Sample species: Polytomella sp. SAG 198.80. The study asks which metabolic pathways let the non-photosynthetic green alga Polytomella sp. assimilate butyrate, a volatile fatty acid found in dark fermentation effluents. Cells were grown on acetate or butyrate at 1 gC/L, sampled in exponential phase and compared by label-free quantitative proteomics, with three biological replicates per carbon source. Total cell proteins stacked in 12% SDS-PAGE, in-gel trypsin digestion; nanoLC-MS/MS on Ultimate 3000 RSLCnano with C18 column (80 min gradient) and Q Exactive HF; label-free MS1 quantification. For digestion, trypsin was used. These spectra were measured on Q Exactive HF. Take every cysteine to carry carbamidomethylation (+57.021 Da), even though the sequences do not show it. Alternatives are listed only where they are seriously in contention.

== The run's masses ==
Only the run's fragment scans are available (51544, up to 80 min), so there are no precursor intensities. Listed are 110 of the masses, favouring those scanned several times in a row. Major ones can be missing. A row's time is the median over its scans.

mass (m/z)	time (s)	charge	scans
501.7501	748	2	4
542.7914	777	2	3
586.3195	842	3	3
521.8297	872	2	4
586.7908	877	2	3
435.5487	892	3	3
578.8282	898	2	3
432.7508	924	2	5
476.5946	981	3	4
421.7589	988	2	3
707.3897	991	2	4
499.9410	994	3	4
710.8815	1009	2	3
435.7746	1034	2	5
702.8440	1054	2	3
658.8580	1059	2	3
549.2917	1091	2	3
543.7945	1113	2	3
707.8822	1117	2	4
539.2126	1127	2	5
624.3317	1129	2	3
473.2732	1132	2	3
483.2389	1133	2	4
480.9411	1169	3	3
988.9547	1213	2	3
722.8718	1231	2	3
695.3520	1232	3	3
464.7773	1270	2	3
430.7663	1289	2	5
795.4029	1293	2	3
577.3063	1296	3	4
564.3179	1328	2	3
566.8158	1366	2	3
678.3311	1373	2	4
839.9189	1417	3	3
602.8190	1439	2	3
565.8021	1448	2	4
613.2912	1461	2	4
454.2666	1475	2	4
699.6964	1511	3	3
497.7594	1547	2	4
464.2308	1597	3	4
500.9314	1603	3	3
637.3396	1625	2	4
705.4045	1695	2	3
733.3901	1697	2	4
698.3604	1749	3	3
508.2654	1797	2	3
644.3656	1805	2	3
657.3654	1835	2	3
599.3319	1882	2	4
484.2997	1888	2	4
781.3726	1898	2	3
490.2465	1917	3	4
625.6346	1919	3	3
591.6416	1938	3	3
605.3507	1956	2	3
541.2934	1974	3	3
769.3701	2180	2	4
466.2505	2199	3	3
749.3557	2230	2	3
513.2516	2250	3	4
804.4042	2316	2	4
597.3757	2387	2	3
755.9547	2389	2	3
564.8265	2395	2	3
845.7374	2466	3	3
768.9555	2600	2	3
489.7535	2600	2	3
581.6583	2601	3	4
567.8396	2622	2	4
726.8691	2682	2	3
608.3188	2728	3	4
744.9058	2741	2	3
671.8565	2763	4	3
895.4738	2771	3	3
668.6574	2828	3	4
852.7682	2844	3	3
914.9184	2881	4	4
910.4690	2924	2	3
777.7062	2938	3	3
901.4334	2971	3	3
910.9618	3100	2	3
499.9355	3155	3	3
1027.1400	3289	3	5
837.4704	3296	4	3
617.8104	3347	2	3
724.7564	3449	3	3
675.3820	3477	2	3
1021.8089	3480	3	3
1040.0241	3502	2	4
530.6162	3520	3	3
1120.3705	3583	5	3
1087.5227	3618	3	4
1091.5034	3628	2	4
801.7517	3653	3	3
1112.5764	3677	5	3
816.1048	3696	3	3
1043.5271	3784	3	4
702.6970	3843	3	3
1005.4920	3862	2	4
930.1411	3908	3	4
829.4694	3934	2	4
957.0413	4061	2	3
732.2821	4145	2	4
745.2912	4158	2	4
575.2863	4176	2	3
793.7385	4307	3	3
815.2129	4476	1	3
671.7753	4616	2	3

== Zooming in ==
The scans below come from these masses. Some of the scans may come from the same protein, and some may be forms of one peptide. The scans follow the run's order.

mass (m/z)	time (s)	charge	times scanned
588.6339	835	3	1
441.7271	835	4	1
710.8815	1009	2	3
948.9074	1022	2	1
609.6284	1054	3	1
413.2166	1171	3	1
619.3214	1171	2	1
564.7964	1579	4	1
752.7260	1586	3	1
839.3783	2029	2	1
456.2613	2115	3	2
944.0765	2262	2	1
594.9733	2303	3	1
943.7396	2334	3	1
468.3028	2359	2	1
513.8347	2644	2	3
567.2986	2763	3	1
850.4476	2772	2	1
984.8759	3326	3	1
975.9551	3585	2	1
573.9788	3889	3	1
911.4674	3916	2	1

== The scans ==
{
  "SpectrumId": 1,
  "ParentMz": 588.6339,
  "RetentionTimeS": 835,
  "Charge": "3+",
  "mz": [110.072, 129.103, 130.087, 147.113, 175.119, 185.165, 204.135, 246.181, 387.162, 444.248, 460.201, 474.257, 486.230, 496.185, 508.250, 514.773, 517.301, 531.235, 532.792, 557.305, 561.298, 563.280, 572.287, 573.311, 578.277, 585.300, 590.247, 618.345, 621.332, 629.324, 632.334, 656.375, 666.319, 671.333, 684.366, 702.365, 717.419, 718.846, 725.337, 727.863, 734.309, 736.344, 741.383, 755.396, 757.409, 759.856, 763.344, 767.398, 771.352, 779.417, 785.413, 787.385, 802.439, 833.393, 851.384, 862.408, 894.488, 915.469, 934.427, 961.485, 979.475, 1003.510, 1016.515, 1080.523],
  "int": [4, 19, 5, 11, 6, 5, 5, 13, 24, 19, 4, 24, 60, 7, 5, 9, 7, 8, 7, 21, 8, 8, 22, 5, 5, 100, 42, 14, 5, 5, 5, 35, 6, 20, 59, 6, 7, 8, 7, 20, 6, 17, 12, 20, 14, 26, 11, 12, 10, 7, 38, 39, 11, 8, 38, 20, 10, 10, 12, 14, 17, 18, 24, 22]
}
Assigned peaks:
147.113	y1 +K
246.181	y2 +V
508.250	y4 +M[Oxidation]D
621.332	y5 +L
851.384	y7 +DD
979.475	y8 +K
1080.523	y9 +T
387.162	b3 +RDD
486.230	b4 +V
585.300	b5 +V
684.366	b6 +V
785.413	b7 +T
514.773	b9 2+ +KD
572.287	b10 2+ +D
759.856	b13 2+ +LM[Oxidation]D
129.103	y1-H2O
130.087	y1-NH3
444.248	y4-CH4SO
787.385	y7-CH4SO
767.398	b7-H2O
563.280	b10-H2O 2+
557.305	a5
656.375	a6
460.201	internal-TKDD
Plausible peptides:
1. RDDVVVTKDDLM[Oxidation]DVK (confidence 0.99)

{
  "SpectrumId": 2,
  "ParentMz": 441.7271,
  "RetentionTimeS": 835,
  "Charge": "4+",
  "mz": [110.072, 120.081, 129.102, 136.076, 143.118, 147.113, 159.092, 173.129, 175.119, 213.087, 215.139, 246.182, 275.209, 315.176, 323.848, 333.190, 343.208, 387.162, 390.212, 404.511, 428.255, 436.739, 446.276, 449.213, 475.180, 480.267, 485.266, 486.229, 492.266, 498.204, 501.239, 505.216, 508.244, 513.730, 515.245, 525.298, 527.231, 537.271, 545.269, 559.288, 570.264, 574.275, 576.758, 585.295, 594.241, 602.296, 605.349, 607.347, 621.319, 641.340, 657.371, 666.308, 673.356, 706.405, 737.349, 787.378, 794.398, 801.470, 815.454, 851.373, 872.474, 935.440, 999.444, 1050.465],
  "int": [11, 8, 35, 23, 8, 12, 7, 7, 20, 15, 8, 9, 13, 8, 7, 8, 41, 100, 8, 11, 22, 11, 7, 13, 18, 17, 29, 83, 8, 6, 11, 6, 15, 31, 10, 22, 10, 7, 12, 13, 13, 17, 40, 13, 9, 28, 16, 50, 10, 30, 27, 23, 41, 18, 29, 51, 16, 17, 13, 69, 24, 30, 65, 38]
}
Same neutral mass as scan 1, at another charge and at about the same time. Recurring here: that scan's b3, b4, b5, y1, y2, y4, y5 and y7.
Assigned peaks:
147.113	y1 +K
246.182	y2 +V
508.244	y4 +M[Oxidation]D
621.319	y5 +L
851.373	y7 +DD
387.162	b3 +RDD
486.229	b4 +V
585.295	b5 +V
129.102	y1-H2O
787.378	y7-CH4SO
Plausible peptides:
1. RDDVVVTKDDLM[Oxidation]DVK (confidence 0.99)

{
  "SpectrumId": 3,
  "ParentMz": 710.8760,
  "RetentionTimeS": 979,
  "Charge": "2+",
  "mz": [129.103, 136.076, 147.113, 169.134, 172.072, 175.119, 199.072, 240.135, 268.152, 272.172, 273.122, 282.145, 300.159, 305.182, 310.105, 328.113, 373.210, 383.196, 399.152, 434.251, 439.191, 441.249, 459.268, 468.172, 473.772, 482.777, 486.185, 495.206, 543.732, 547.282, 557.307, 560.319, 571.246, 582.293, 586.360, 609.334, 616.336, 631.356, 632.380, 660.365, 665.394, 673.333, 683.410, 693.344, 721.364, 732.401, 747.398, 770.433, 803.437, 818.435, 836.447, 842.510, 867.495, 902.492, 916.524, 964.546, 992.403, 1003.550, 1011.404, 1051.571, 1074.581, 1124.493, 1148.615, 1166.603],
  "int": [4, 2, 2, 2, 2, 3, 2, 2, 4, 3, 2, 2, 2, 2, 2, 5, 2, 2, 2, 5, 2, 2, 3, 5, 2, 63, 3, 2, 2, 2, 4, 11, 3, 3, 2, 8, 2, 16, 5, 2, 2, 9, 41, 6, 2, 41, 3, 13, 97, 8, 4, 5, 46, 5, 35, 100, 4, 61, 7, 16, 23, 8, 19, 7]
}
Assigned peaks:
147.113	y1 +K
305.182	y3 +AS
586.360	y6 +PAL
683.410	y7 +P
867.495	y9 +PS
434.251	y9 2+
964.546	y10 +P
482.777	y10 2+
1051.571	y11 +S
172.072	b2 +GN
273.122	b3 +T
129.103	y1-H2O
665.394	y7-H2O
473.772	y10-H2O 2+
616.336	y13-H2O 2+
439.191	b5-H2O
282.145	internal-PSP
Plausible peptides:
1. GNTPSPPSPPALASK (confidence 0.99)

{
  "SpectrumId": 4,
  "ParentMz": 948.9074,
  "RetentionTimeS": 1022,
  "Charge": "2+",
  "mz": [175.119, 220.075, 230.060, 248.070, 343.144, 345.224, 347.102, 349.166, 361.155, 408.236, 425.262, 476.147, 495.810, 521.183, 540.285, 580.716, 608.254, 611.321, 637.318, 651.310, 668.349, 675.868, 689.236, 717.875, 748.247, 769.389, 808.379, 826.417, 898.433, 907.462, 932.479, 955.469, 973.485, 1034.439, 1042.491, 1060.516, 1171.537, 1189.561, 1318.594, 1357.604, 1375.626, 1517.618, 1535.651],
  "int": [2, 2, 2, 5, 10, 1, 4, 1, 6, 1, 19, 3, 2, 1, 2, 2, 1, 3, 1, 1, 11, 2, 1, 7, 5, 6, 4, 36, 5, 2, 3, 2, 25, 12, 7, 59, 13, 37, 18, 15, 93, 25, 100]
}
Assigned peaks: none made
Plausible peptides: unknown

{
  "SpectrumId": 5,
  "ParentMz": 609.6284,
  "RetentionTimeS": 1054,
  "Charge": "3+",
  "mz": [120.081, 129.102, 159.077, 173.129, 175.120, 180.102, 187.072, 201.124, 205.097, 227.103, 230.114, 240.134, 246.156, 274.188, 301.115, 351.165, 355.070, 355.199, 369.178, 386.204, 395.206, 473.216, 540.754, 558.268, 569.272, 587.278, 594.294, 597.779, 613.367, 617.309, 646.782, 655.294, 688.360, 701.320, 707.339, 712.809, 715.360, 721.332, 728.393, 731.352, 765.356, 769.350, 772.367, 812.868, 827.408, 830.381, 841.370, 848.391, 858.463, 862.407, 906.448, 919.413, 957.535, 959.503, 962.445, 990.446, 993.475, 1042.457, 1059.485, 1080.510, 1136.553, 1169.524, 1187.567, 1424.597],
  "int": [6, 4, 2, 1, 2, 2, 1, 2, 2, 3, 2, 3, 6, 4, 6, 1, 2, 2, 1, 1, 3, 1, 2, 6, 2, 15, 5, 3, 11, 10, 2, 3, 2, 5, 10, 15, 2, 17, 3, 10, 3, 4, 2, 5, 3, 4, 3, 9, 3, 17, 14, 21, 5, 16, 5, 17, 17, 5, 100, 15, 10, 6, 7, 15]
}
Assigned peaks:
175.120	y1 +R
246.156	y2 +A
587.278	y5 +PED
701.320	y6 +N
351.165	y6 2+
848.391	y7 +F
1059.485	y9 +PN
594.294	y10 2+ +K
707.339	y12 2+ +PE
187.072	b2 +AD
301.115	b3 +N
569.272	y5-H2O
830.381	y7-H2O
1042.457	y9-NH3
159.077	a2
355.199	internal-PEK
473.216	internal-PNFN
120.081	immonium F
Plausible peptides:
1. ADNLPEKPNFNPEDAR (confidence 0.99)

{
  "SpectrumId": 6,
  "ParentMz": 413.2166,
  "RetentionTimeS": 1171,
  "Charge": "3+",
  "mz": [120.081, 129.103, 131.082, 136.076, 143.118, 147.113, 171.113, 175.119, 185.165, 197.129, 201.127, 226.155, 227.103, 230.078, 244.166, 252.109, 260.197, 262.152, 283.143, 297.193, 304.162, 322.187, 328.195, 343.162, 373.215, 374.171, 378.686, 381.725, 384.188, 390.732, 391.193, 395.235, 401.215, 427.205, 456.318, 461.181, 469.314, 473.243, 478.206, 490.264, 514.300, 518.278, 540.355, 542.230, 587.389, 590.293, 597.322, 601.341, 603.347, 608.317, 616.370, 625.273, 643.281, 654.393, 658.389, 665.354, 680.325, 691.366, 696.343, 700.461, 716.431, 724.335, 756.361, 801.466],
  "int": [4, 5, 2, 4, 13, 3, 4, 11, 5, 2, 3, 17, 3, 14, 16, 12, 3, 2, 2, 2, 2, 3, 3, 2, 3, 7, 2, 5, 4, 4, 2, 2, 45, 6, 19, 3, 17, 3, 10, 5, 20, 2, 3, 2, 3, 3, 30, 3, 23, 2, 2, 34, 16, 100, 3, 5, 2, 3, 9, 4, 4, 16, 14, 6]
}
Assigned peaks:
175.119	y1 +R
304.162	y2 +E
401.215	y3 +P
514.300	y4 +L
252.109	b2 +NH
478.206	b4 +PE
625.273	b5 +F
384.188	y3-NH3
461.181	b4-NH3
374.171	internal-PEF
473.243	internal-PEFV
120.081	immonium F
Plausible peptides:
1. NHPEFVLPER (confidence 0.99)

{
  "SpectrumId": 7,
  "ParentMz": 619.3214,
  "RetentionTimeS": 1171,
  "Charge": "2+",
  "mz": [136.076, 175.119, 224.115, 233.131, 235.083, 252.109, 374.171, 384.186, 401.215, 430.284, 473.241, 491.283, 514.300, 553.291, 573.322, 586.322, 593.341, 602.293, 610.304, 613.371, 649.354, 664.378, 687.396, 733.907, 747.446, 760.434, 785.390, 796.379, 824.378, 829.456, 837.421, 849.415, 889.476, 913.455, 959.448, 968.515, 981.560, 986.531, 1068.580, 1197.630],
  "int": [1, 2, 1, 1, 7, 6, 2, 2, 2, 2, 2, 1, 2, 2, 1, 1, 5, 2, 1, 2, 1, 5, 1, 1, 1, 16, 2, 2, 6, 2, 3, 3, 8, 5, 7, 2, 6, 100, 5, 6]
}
Same neutral mass as scan 6, at another charge and at about the same time. Recurring here: that scan's b2, y1, y3 and y4.
Assigned peaks:
175.119	y1 +R
401.215	y3 +PE
514.300	y4 +L
613.371	y5 +V
760.434	y6 +F
889.476	y7 +E
986.531	y8 +P
252.109	b2 +NH
837.421	b7
384.186	y3-NH3
968.515	y8-H2O
553.291	y9-H2O 2+
235.083	b2-NH3
224.115	a2
374.171	internal-PEF
473.241	internal-PEFV
586.322	internal-PEFVL
Plausible peptides:
1. NHPEFVLPER (confidence 0.99)

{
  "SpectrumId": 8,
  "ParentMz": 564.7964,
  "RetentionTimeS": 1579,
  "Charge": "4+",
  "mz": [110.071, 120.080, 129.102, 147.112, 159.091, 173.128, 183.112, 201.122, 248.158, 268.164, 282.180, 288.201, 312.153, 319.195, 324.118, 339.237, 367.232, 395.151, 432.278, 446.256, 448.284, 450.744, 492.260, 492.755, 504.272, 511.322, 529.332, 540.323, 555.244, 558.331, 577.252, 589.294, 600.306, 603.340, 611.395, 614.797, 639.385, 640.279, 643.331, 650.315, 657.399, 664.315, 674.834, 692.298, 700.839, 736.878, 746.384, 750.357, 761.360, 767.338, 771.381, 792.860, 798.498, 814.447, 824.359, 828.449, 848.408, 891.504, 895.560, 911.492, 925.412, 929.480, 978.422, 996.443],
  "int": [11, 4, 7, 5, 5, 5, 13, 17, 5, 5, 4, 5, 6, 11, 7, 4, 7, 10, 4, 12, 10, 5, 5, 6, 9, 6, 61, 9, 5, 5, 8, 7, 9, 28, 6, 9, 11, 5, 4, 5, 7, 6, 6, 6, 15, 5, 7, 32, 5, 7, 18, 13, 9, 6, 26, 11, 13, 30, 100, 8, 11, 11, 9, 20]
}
Assigned peaks:
147.112	y1 +K
248.158	y2 +T
319.195	y3 +A
432.278	y4 +I
529.332	y5 +P
798.498	y8 +GLV
895.560	y9 +P
448.284	y9 2+
767.338	b8
129.102	y1-H2O
511.322	y5-H2O
312.153	b3-H2O
692.298	b7-H2O
201.122	a2
268.164	internal-PGL
282.180	internal-PIA
367.232	internal-PGLV
110.071	immonium H
159.091	immonium W
Plausible peptides:
1. EVTAGHDGTWVAHPGLVPIATK (confidence 0.90)

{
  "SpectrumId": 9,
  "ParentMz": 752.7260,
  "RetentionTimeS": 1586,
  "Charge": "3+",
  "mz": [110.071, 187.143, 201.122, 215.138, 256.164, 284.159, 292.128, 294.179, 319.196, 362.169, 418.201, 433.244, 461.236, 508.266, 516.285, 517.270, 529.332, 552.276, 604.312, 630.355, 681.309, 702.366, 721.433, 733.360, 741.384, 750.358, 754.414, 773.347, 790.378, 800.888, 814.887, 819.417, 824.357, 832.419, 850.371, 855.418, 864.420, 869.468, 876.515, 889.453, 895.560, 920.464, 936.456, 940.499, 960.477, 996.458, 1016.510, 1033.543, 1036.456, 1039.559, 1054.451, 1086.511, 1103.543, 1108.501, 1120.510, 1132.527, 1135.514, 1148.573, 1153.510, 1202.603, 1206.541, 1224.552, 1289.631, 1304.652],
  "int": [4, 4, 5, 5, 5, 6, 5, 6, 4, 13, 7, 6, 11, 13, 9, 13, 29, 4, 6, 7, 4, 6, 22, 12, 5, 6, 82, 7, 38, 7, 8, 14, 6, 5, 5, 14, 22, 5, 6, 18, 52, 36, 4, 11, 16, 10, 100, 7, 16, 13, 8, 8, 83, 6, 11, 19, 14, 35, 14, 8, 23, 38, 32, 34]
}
Same neutral mass as scan 8, at another charge and at about the same time. The peaks in common include scan 8's y3, y5 and y9.
Assigned peaks:
319.196	y3 +ATK
529.332	y5 +PI
895.560	y9
1054.451	b10
1153.510	b11 +V
1224.552	b12 +A
681.309	b13 2+ +H
814.887	b16 2+ +PGL
864.420	b17 2+ +V
256.164	y5-H2O 2+
1135.514	b11-H2O
1206.541	b12-H2O
855.418	b17-H2O 2+
960.477	b19-H2O 2+
201.122	a2
110.071	immonium H
Plausible peptides:
1. EVTAGHDGTWVAHPGLVPIATK (confidence 0.90)

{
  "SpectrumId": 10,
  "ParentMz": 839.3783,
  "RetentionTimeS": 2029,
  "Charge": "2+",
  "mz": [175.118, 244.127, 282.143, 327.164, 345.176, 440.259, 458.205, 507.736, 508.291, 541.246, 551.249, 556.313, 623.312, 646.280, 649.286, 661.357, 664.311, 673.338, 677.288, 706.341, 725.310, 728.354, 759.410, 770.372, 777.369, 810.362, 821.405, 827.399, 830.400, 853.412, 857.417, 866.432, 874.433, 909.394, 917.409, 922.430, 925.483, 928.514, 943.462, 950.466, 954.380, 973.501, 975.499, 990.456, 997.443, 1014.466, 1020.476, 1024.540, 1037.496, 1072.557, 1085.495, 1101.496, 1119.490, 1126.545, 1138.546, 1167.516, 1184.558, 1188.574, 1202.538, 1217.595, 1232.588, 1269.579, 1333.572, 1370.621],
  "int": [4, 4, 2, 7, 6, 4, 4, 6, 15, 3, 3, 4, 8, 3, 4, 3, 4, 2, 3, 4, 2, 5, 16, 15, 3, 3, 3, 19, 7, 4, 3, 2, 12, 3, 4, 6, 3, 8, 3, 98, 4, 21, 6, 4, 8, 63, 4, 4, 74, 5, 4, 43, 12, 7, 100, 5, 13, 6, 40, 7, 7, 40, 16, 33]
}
Assigned peaks:
175.118	y1 +R
508.291	y4 +AYV
623.312	y5 +D
917.409	y7 +FM[Oxidation]
1014.466	y8 +P
507.736	y8 2+
1101.496	y9 +S
551.249	y9 2+
1202.538	y10 +T
853.412	y7-CH4SO
950.466	y8-CH4SO
997.443	y8-NH3
1037.496	y9-CH4SO
1138.546	y10-CH4SO
458.205	b5-H2O
646.280	b7-H2O
Plausible peptides:
1. AAVSM[Oxidation]TSPFM[Oxidation]DAYVR (confidence 0.99)

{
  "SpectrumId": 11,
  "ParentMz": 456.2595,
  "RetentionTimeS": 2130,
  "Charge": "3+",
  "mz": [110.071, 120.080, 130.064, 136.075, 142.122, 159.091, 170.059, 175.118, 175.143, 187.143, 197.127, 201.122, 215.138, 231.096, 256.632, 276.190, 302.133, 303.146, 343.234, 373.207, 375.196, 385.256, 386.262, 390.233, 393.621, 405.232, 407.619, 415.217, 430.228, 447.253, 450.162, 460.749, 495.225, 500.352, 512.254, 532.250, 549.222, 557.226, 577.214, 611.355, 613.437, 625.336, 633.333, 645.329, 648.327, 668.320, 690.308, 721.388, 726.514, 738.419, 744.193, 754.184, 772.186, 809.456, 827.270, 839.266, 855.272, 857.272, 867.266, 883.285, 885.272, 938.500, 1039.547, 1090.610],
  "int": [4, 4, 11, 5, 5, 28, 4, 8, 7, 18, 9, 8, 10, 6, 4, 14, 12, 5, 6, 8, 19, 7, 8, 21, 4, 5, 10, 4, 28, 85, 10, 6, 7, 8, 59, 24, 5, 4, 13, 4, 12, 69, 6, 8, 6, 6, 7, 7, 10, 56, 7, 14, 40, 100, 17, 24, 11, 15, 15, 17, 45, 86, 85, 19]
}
Assigned peaks:
175.118	y1 +R
375.196	y3 +AE
512.254	y4 +H
256.632	y4 2+
625.336	y5 +L
738.419	y6 +L
809.456	y7 +A
405.232	y7 2+
938.500	y8 +E
1039.547	y9 +T
215.138	b2 +LT
495.225	y4-NH3
721.388	y6-NH3
460.749	y8-H2O 2+
197.127	b2-H2O
187.143	a2
231.096	internal-TE
302.133	internal-TEA
415.217	internal-LTEA
110.071	immonium H
Plausible peptides:
1. LTLTEALLHAER (confidence 0.99)

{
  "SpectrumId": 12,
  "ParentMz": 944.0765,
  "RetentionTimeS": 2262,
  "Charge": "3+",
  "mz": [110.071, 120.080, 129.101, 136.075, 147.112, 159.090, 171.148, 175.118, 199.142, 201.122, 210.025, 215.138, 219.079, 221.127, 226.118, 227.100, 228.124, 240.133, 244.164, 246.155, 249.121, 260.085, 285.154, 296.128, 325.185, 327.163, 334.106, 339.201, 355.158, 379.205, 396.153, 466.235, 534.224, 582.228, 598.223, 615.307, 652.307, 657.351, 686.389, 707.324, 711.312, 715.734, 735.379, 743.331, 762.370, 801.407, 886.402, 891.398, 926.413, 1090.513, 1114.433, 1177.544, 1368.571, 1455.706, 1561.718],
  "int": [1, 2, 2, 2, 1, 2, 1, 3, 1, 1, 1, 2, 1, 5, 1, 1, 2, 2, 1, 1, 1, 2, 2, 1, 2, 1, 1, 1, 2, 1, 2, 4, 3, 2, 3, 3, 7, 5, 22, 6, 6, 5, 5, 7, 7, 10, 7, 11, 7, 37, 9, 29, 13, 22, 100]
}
Assigned peaks:
175.118	y1 +R
686.389	y6
801.407	y7 +D
1090.513	y10 +GTM
1177.544	y11 +S
1561.718	y14 +PTW
249.121	b2 +TF
396.153	b3 +M[Oxidation]
221.127	a2
285.154	internal-GQV
296.128	internal-SHA
110.071	immonium H
120.080	immonium F
159.090	immonium W
Plausible peptides:
1. TFM[Oxidation]ADFEDSHAPTWSGTMDGQVNLR with an M+1 precursor (confidence 0.90)

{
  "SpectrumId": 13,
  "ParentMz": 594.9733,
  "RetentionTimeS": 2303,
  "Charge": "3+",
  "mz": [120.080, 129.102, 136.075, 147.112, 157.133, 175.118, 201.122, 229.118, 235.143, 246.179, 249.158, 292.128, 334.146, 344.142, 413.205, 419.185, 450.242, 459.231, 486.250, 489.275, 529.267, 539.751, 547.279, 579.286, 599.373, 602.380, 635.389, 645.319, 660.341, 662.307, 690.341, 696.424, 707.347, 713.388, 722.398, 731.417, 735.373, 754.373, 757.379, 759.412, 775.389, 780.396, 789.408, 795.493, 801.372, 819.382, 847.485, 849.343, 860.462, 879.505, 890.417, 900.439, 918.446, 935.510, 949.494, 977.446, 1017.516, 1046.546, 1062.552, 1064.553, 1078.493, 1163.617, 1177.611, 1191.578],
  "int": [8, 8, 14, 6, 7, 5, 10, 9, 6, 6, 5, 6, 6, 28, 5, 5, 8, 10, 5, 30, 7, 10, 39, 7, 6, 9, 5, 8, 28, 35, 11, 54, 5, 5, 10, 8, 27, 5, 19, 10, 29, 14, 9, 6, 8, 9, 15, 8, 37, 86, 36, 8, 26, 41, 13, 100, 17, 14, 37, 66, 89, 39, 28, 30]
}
Assigned peaks:
147.112	y1 +K
246.179	y2 +V
602.380	y5 +IKD
731.417	y6 +E
935.510	y8 +GF
1064.553	y9 +E
1163.617	y10 +V
229.118	b2 +LD
344.142	b3 +D
129.102	y1-H2O
1046.546	y9-H2O
201.122	a2
486.250	internal-EIKD
120.080	immonium F
136.075	immonium Y
Plausible peptides:
1. LDDLYVEGFEIKDVK (confidence 0.99)

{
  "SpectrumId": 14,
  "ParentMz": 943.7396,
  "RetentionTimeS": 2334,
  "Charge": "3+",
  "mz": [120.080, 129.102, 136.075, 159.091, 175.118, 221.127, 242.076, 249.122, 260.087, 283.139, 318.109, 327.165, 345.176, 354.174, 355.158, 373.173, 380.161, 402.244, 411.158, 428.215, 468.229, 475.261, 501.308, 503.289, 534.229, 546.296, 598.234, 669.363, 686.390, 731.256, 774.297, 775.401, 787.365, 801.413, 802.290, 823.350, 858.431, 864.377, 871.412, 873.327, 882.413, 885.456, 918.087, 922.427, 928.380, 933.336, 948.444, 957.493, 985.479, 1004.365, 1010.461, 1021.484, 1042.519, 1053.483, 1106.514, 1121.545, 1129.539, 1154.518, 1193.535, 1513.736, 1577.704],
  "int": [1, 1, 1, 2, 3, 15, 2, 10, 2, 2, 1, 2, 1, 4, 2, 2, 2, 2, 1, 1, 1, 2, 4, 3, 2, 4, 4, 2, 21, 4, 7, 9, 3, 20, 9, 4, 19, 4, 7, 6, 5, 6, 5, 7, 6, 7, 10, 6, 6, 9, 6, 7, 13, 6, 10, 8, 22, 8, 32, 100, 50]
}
Assigned peaks:
175.118	y1 +R
402.244	y3 +NL
501.308	y4 +V
686.390	y6 +GQ
801.413	y7 +D
948.444	y8 +M[Oxidation]
1106.514	y10 +GT
1193.535	y11 +S
1577.704	y14 +PTW
249.122	b2 +TF
380.161	b3 +M
669.363	y6-NH3
1042.519	y10-CH4SO
221.127	a2
318.109	internal-MAD
411.158	internal-DSHA
120.080	immonium F
159.091	immonium W
Plausible peptides:
1. TFMADFEDSHAPTWSGTM[Oxidation]DGQVNLR (confidence 0.90)

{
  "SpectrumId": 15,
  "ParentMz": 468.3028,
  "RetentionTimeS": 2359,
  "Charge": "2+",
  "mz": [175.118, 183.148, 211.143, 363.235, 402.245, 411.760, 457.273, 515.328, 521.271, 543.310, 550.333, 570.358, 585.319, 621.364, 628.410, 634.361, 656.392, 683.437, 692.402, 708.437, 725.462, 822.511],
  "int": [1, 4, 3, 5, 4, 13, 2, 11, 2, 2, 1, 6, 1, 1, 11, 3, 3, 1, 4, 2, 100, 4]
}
Assigned peaks:
175.118	y1 +R
402.245	y4 +GLG
515.328	y5 +L
628.410	y6 +L
725.462	y7 +P
363.235	y7 2+
822.511	y8 +P
411.760	y8 2+
211.143	b2 +LP
708.437	y7-NH3
183.148	a2
Plausible peptides:
1. LPPLLGLGR (confidence 0.99)

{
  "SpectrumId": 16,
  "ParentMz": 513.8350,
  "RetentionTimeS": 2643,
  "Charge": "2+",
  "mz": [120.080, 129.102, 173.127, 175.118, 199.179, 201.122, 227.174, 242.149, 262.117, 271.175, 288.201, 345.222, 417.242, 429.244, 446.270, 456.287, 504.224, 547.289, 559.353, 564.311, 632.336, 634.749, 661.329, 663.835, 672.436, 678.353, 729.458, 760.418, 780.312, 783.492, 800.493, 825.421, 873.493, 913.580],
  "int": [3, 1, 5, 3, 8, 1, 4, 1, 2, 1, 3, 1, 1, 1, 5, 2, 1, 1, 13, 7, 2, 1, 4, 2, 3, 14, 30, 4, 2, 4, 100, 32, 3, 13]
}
Assigned peaks:
175.118	y1 +R
288.201	y2 +I
345.222	y3 +G
446.270	y4 +T
559.353	y5 +L
672.436	y6 +L
729.458	y7 +G
800.493	y8 +A
913.580	y9 +L
227.174	b2 +LL
271.175	y2-NH3
429.244	y4-NH3
199.179	a2
242.149	internal-LAG
Plausible peptides:
1. LLAGLLTGIR (confidence 0.99)

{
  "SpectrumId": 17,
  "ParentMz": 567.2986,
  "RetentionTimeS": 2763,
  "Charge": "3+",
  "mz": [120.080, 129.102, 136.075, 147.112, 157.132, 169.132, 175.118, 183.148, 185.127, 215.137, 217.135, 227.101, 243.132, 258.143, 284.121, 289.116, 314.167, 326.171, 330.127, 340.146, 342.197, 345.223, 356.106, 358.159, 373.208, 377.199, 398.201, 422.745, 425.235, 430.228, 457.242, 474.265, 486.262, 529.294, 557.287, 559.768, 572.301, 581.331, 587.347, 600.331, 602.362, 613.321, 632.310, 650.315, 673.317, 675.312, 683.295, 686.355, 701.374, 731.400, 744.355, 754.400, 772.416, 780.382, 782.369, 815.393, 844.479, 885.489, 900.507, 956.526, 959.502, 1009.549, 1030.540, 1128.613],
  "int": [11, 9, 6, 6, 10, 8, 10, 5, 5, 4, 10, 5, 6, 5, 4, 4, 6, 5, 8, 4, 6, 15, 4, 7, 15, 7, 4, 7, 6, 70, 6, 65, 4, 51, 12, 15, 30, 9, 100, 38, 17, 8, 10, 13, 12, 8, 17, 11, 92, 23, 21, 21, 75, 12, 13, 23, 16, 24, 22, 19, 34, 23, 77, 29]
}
Assigned peaks:
147.112	y1 +K
373.208	y3 +PE
430.228	y4 +G
529.294	y5 +V
600.331	y6 +A
701.374	y7 +T
772.416	y8 +A
885.489	y9 +L
956.526	y10 +A
673.317	b6
744.355	b7 +A
815.393	b8 +A
129.102	y1-H2O
258.143	y2-H2O
754.400	y8-H2O
1009.549	y11-H2O
217.135	a2
157.132	internal-AL-CO
185.127	internal-AL
227.101	internal-PE
284.121	internal-GPE
330.127	internal-AEE
340.146	internal-EEV-H2O
358.159	internal-EEV
Plausible peptides:
1. LMAEEVAALATAVGPEK (confidence 0.99)

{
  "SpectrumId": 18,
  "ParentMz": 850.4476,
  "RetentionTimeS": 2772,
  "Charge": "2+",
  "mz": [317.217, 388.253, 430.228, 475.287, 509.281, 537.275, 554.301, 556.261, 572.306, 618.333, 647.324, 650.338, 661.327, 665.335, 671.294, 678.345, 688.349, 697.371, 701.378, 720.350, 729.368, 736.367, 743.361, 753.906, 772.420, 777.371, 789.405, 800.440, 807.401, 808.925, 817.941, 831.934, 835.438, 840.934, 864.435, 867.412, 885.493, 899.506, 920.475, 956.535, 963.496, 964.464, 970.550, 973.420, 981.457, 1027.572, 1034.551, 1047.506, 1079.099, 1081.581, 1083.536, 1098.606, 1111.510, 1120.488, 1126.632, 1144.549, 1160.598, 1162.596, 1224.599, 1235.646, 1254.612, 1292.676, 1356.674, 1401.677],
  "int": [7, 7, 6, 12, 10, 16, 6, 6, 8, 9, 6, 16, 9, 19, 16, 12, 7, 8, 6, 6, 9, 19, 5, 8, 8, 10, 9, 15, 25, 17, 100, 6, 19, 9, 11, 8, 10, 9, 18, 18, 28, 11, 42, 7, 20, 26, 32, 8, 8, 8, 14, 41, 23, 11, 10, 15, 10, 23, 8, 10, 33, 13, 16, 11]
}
Same neutral mass as scan 17, in a different charge state and at about the same time. Recurring here: that scan's y4, y7, y8, y9 and y10.
Assigned peaks:
430.228	y4
701.378	y7 +TAV
772.420	y8 +A
885.493	y9 +L
956.535	y10 +A
1027.572	y11 +A
1126.632	y12 +V
Plausible peptides:
1. LMAEEVAALATAVGPEK (confidence 0.90)

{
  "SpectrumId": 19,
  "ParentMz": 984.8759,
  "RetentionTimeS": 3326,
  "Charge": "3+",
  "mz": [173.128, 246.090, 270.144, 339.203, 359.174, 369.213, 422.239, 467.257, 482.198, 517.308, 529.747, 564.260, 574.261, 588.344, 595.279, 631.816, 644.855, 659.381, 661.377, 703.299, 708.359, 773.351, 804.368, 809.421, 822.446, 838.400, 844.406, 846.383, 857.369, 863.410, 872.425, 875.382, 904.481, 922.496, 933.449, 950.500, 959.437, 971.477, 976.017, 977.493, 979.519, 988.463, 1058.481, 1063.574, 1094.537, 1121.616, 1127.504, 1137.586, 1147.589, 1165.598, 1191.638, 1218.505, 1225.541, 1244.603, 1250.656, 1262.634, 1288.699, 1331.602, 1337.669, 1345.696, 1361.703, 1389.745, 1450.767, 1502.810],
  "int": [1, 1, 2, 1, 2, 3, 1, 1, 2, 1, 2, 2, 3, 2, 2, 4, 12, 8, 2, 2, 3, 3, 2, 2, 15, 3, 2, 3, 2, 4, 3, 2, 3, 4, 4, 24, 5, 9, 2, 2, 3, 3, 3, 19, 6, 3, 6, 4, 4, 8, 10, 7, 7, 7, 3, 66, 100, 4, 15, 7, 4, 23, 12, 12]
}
Assigned peaks:
517.308	y4
588.344	y5 +A
659.381	y6 +A
822.446	y7 +Y
950.500	y8 +Q
1063.574	y9 +L
1191.638	y11 +GA
1288.699	y12 +P
644.855	y12 2+
1389.745	y13 +T
1502.810	y14 +L
1121.616	b12
1450.767	b15 +SEI
976.017	y18-H2O 2+
270.144	b3-H2O
369.213	b4-H2O
173.128	a2
339.203	internal-PGAL
467.257	internal-PGALQ
Plausible peptides:
1. SISVLGSVIGAHSEILTPGALQYAATLQR (confidence 0.90)

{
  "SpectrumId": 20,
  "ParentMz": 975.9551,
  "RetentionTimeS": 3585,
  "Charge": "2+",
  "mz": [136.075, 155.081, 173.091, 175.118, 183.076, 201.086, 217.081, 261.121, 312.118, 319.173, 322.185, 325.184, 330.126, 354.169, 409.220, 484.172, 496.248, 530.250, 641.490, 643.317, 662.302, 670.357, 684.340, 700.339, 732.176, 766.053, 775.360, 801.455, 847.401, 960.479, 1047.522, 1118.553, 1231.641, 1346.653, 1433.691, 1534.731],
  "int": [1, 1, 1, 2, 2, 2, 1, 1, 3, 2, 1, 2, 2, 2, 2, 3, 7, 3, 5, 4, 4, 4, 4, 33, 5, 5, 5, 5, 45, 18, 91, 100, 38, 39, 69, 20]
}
Assigned peaks:
175.118	y1 +R
322.185	y2 +F
409.220	y3 +S
496.248	y4 +S
643.317	y5 +F
700.339	y6 +G
847.401	y7 +F
960.479	y8 +L
1047.522	y9 +S
1118.553	y10 +A
1231.641	y11 +L
1346.653	y12 +D
1433.691	y13 +S
1534.731	y14 +T
201.086	b2 +EA
330.126	b3 +E
183.076	b2-H2O
312.118	b3-H2O
173.091	a2
217.081	internal-ES
Plausible peptides:
1. EAESTSDLASLFGFSSFR (confidence 0.99)

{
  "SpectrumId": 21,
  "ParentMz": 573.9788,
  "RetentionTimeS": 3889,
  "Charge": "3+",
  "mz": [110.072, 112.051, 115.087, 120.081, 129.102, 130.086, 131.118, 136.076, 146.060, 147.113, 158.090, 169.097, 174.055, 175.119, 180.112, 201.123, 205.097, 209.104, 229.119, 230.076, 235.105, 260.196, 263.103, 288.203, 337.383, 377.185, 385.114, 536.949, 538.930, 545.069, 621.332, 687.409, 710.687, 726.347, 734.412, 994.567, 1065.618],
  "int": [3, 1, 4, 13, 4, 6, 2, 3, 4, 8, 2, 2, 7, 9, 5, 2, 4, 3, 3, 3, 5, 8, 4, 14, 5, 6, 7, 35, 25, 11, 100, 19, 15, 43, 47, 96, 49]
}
Assigned peaks:
175.119	y1 +R
288.203	y2 +I
621.332	y5 +GFE
734.412	y6 +L
994.567	y8 +FL
1065.618	y9 +A
726.347	b7
158.090	y1-NH3
115.087	a2
205.097	internal-GF
209.104	internal-HA
235.105	internal-DF-CO
263.103	internal-DF
110.072	immonium H
120.081	immonium F
Plausible peptides:
1. AADFIHAFLLGFEIR (confidence 0.90)

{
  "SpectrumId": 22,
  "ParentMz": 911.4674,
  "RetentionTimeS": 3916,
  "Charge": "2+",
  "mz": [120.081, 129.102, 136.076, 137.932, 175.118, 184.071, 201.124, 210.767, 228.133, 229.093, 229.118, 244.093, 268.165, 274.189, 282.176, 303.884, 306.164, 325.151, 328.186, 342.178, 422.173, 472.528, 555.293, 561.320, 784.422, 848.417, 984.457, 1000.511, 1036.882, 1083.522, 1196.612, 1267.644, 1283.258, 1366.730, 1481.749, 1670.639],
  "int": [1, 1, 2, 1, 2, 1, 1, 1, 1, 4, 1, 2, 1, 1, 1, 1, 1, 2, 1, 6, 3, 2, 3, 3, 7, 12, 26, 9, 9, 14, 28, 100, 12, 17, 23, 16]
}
Assigned peaks:
175.118	y1 +R
561.320	y4 +SWL
984.457	y7 +YME
1083.522	y8 +V
1196.612	y9 +L
1267.644	y10 +A
1366.730	y11 +V
229.093	b2 +NN
342.178	b3 +L
555.293	b5 +NV
325.151	b3-NH3
228.133	internal-NL
136.076	immonium Y
Plausible peptides:
1. NNLNVALVYMESWLR (confidence 0.99)

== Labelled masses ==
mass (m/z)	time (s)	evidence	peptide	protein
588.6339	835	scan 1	RDDVVVTKDDLM[Oxidation]DVK	malate synthase (A0A7S0V1W2)
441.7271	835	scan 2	RDDVVVTKDDLM[Oxidation]DVK	malate synthase (A0A7S0V1W2)
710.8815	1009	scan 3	GNTPSPPSPPALASK	malate synthase (A0A7S0V1W2)
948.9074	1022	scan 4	unlabelled	-
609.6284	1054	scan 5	ADNLPEKPNFNPEDAR	K Homology domain-containing protein (A0A7S0V6H5)
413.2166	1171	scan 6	NHPEFVLPER	malate synthase (A0A7S0V1W2)
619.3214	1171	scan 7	NHPEFVLPER	malate synthase (A0A7S0V1W2)
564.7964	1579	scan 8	EVTAGHDGTWVAHPGLVPIATK	malate synthase (A0A7S0V1W2)
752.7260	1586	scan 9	EVTAGHDGTWVAHPGLVPIATK	malate synthase (A0A7S0V1W2)
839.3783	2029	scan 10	AAVSM[Oxidation]TSPFM[Oxidation]DAYVR	malate synthase (A0A7S0V1W2)
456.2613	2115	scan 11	LTLTEALLHAER	Uncharacterized protein (A0A7S0VFV0)
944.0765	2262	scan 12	TFM[Oxidation]ADFEDSHAPTWSGTMDGQVNLR with an M+1 precursor	malate synthase (A0A7S0V1W2)
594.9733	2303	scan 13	LDDLYVEGFEIKDVK	K Homology domain-containing protein (A0A7S0V6H5)
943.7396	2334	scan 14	TFMADFEDSHAPTWSGTM[Oxidation]DGQVNLR	malate synthase (A0A7S0V1W2)
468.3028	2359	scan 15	LPPLLGLGR	Uncharacterized protein (A0A7S0VFV0)
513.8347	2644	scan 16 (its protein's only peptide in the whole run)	LLAGLLTGIR	CCAAT-binding factor domain-containing protein (A0A7S0UXK9) (rests on one peptide)
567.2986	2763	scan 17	LMAEEVAALATAVGPEK	malate synthase (A0A7S0V1W2)
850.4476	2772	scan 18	LMAEEVAALATAVGPEK	malate synthase (A0A7S0V1W2)
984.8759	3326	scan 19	SISVLGSVIGAHSEILTPGALQYAATLQR	malate synthase (A0A7S0V1W2)
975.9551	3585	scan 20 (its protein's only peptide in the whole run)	EAESTSDLASLFGFSSFR	Uncharacterized protein (A0A7S0UYZ8) (rests on one peptide)
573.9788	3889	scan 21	AADFIHAFLLGFEIR	K Homology domain-containing protein (A0A7S0V6H5)
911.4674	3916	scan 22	NNLNVALVYMESWLR	malate synthase (A0A7S0V1W2)

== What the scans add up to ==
- Scans 1, 2, 3, 6, 7, 8, 9, 10, 12, 14, 17, 18, 19 and 22: 9 peptides of malate synthase (PPAR00522_LOCUS13351, A0A7S0V1W2, Polytomella parva). These scans cover residues 5-33, 109-133, 154-168, 309-333, 377-398, 414-428, 446-460 and 508-524 of its 562 residues.
- Scans 5, 13 and 21: 3 peptides of K Homology domain-containing protein (PPAR00522_LOCUS13757, A0A7S0V6H5, Polytomella parva). These scans cover residues 22-37, 103-117 and 125-139 of its 217 residues.
- Scans 11 and 15: 2 peptides of Uncharacterized protein (PPAR00522_LOCUS19478, A0A7S0VFV0, Polytomella parva). These scans cover residues 298-309 and 316-324 of its 450 residues.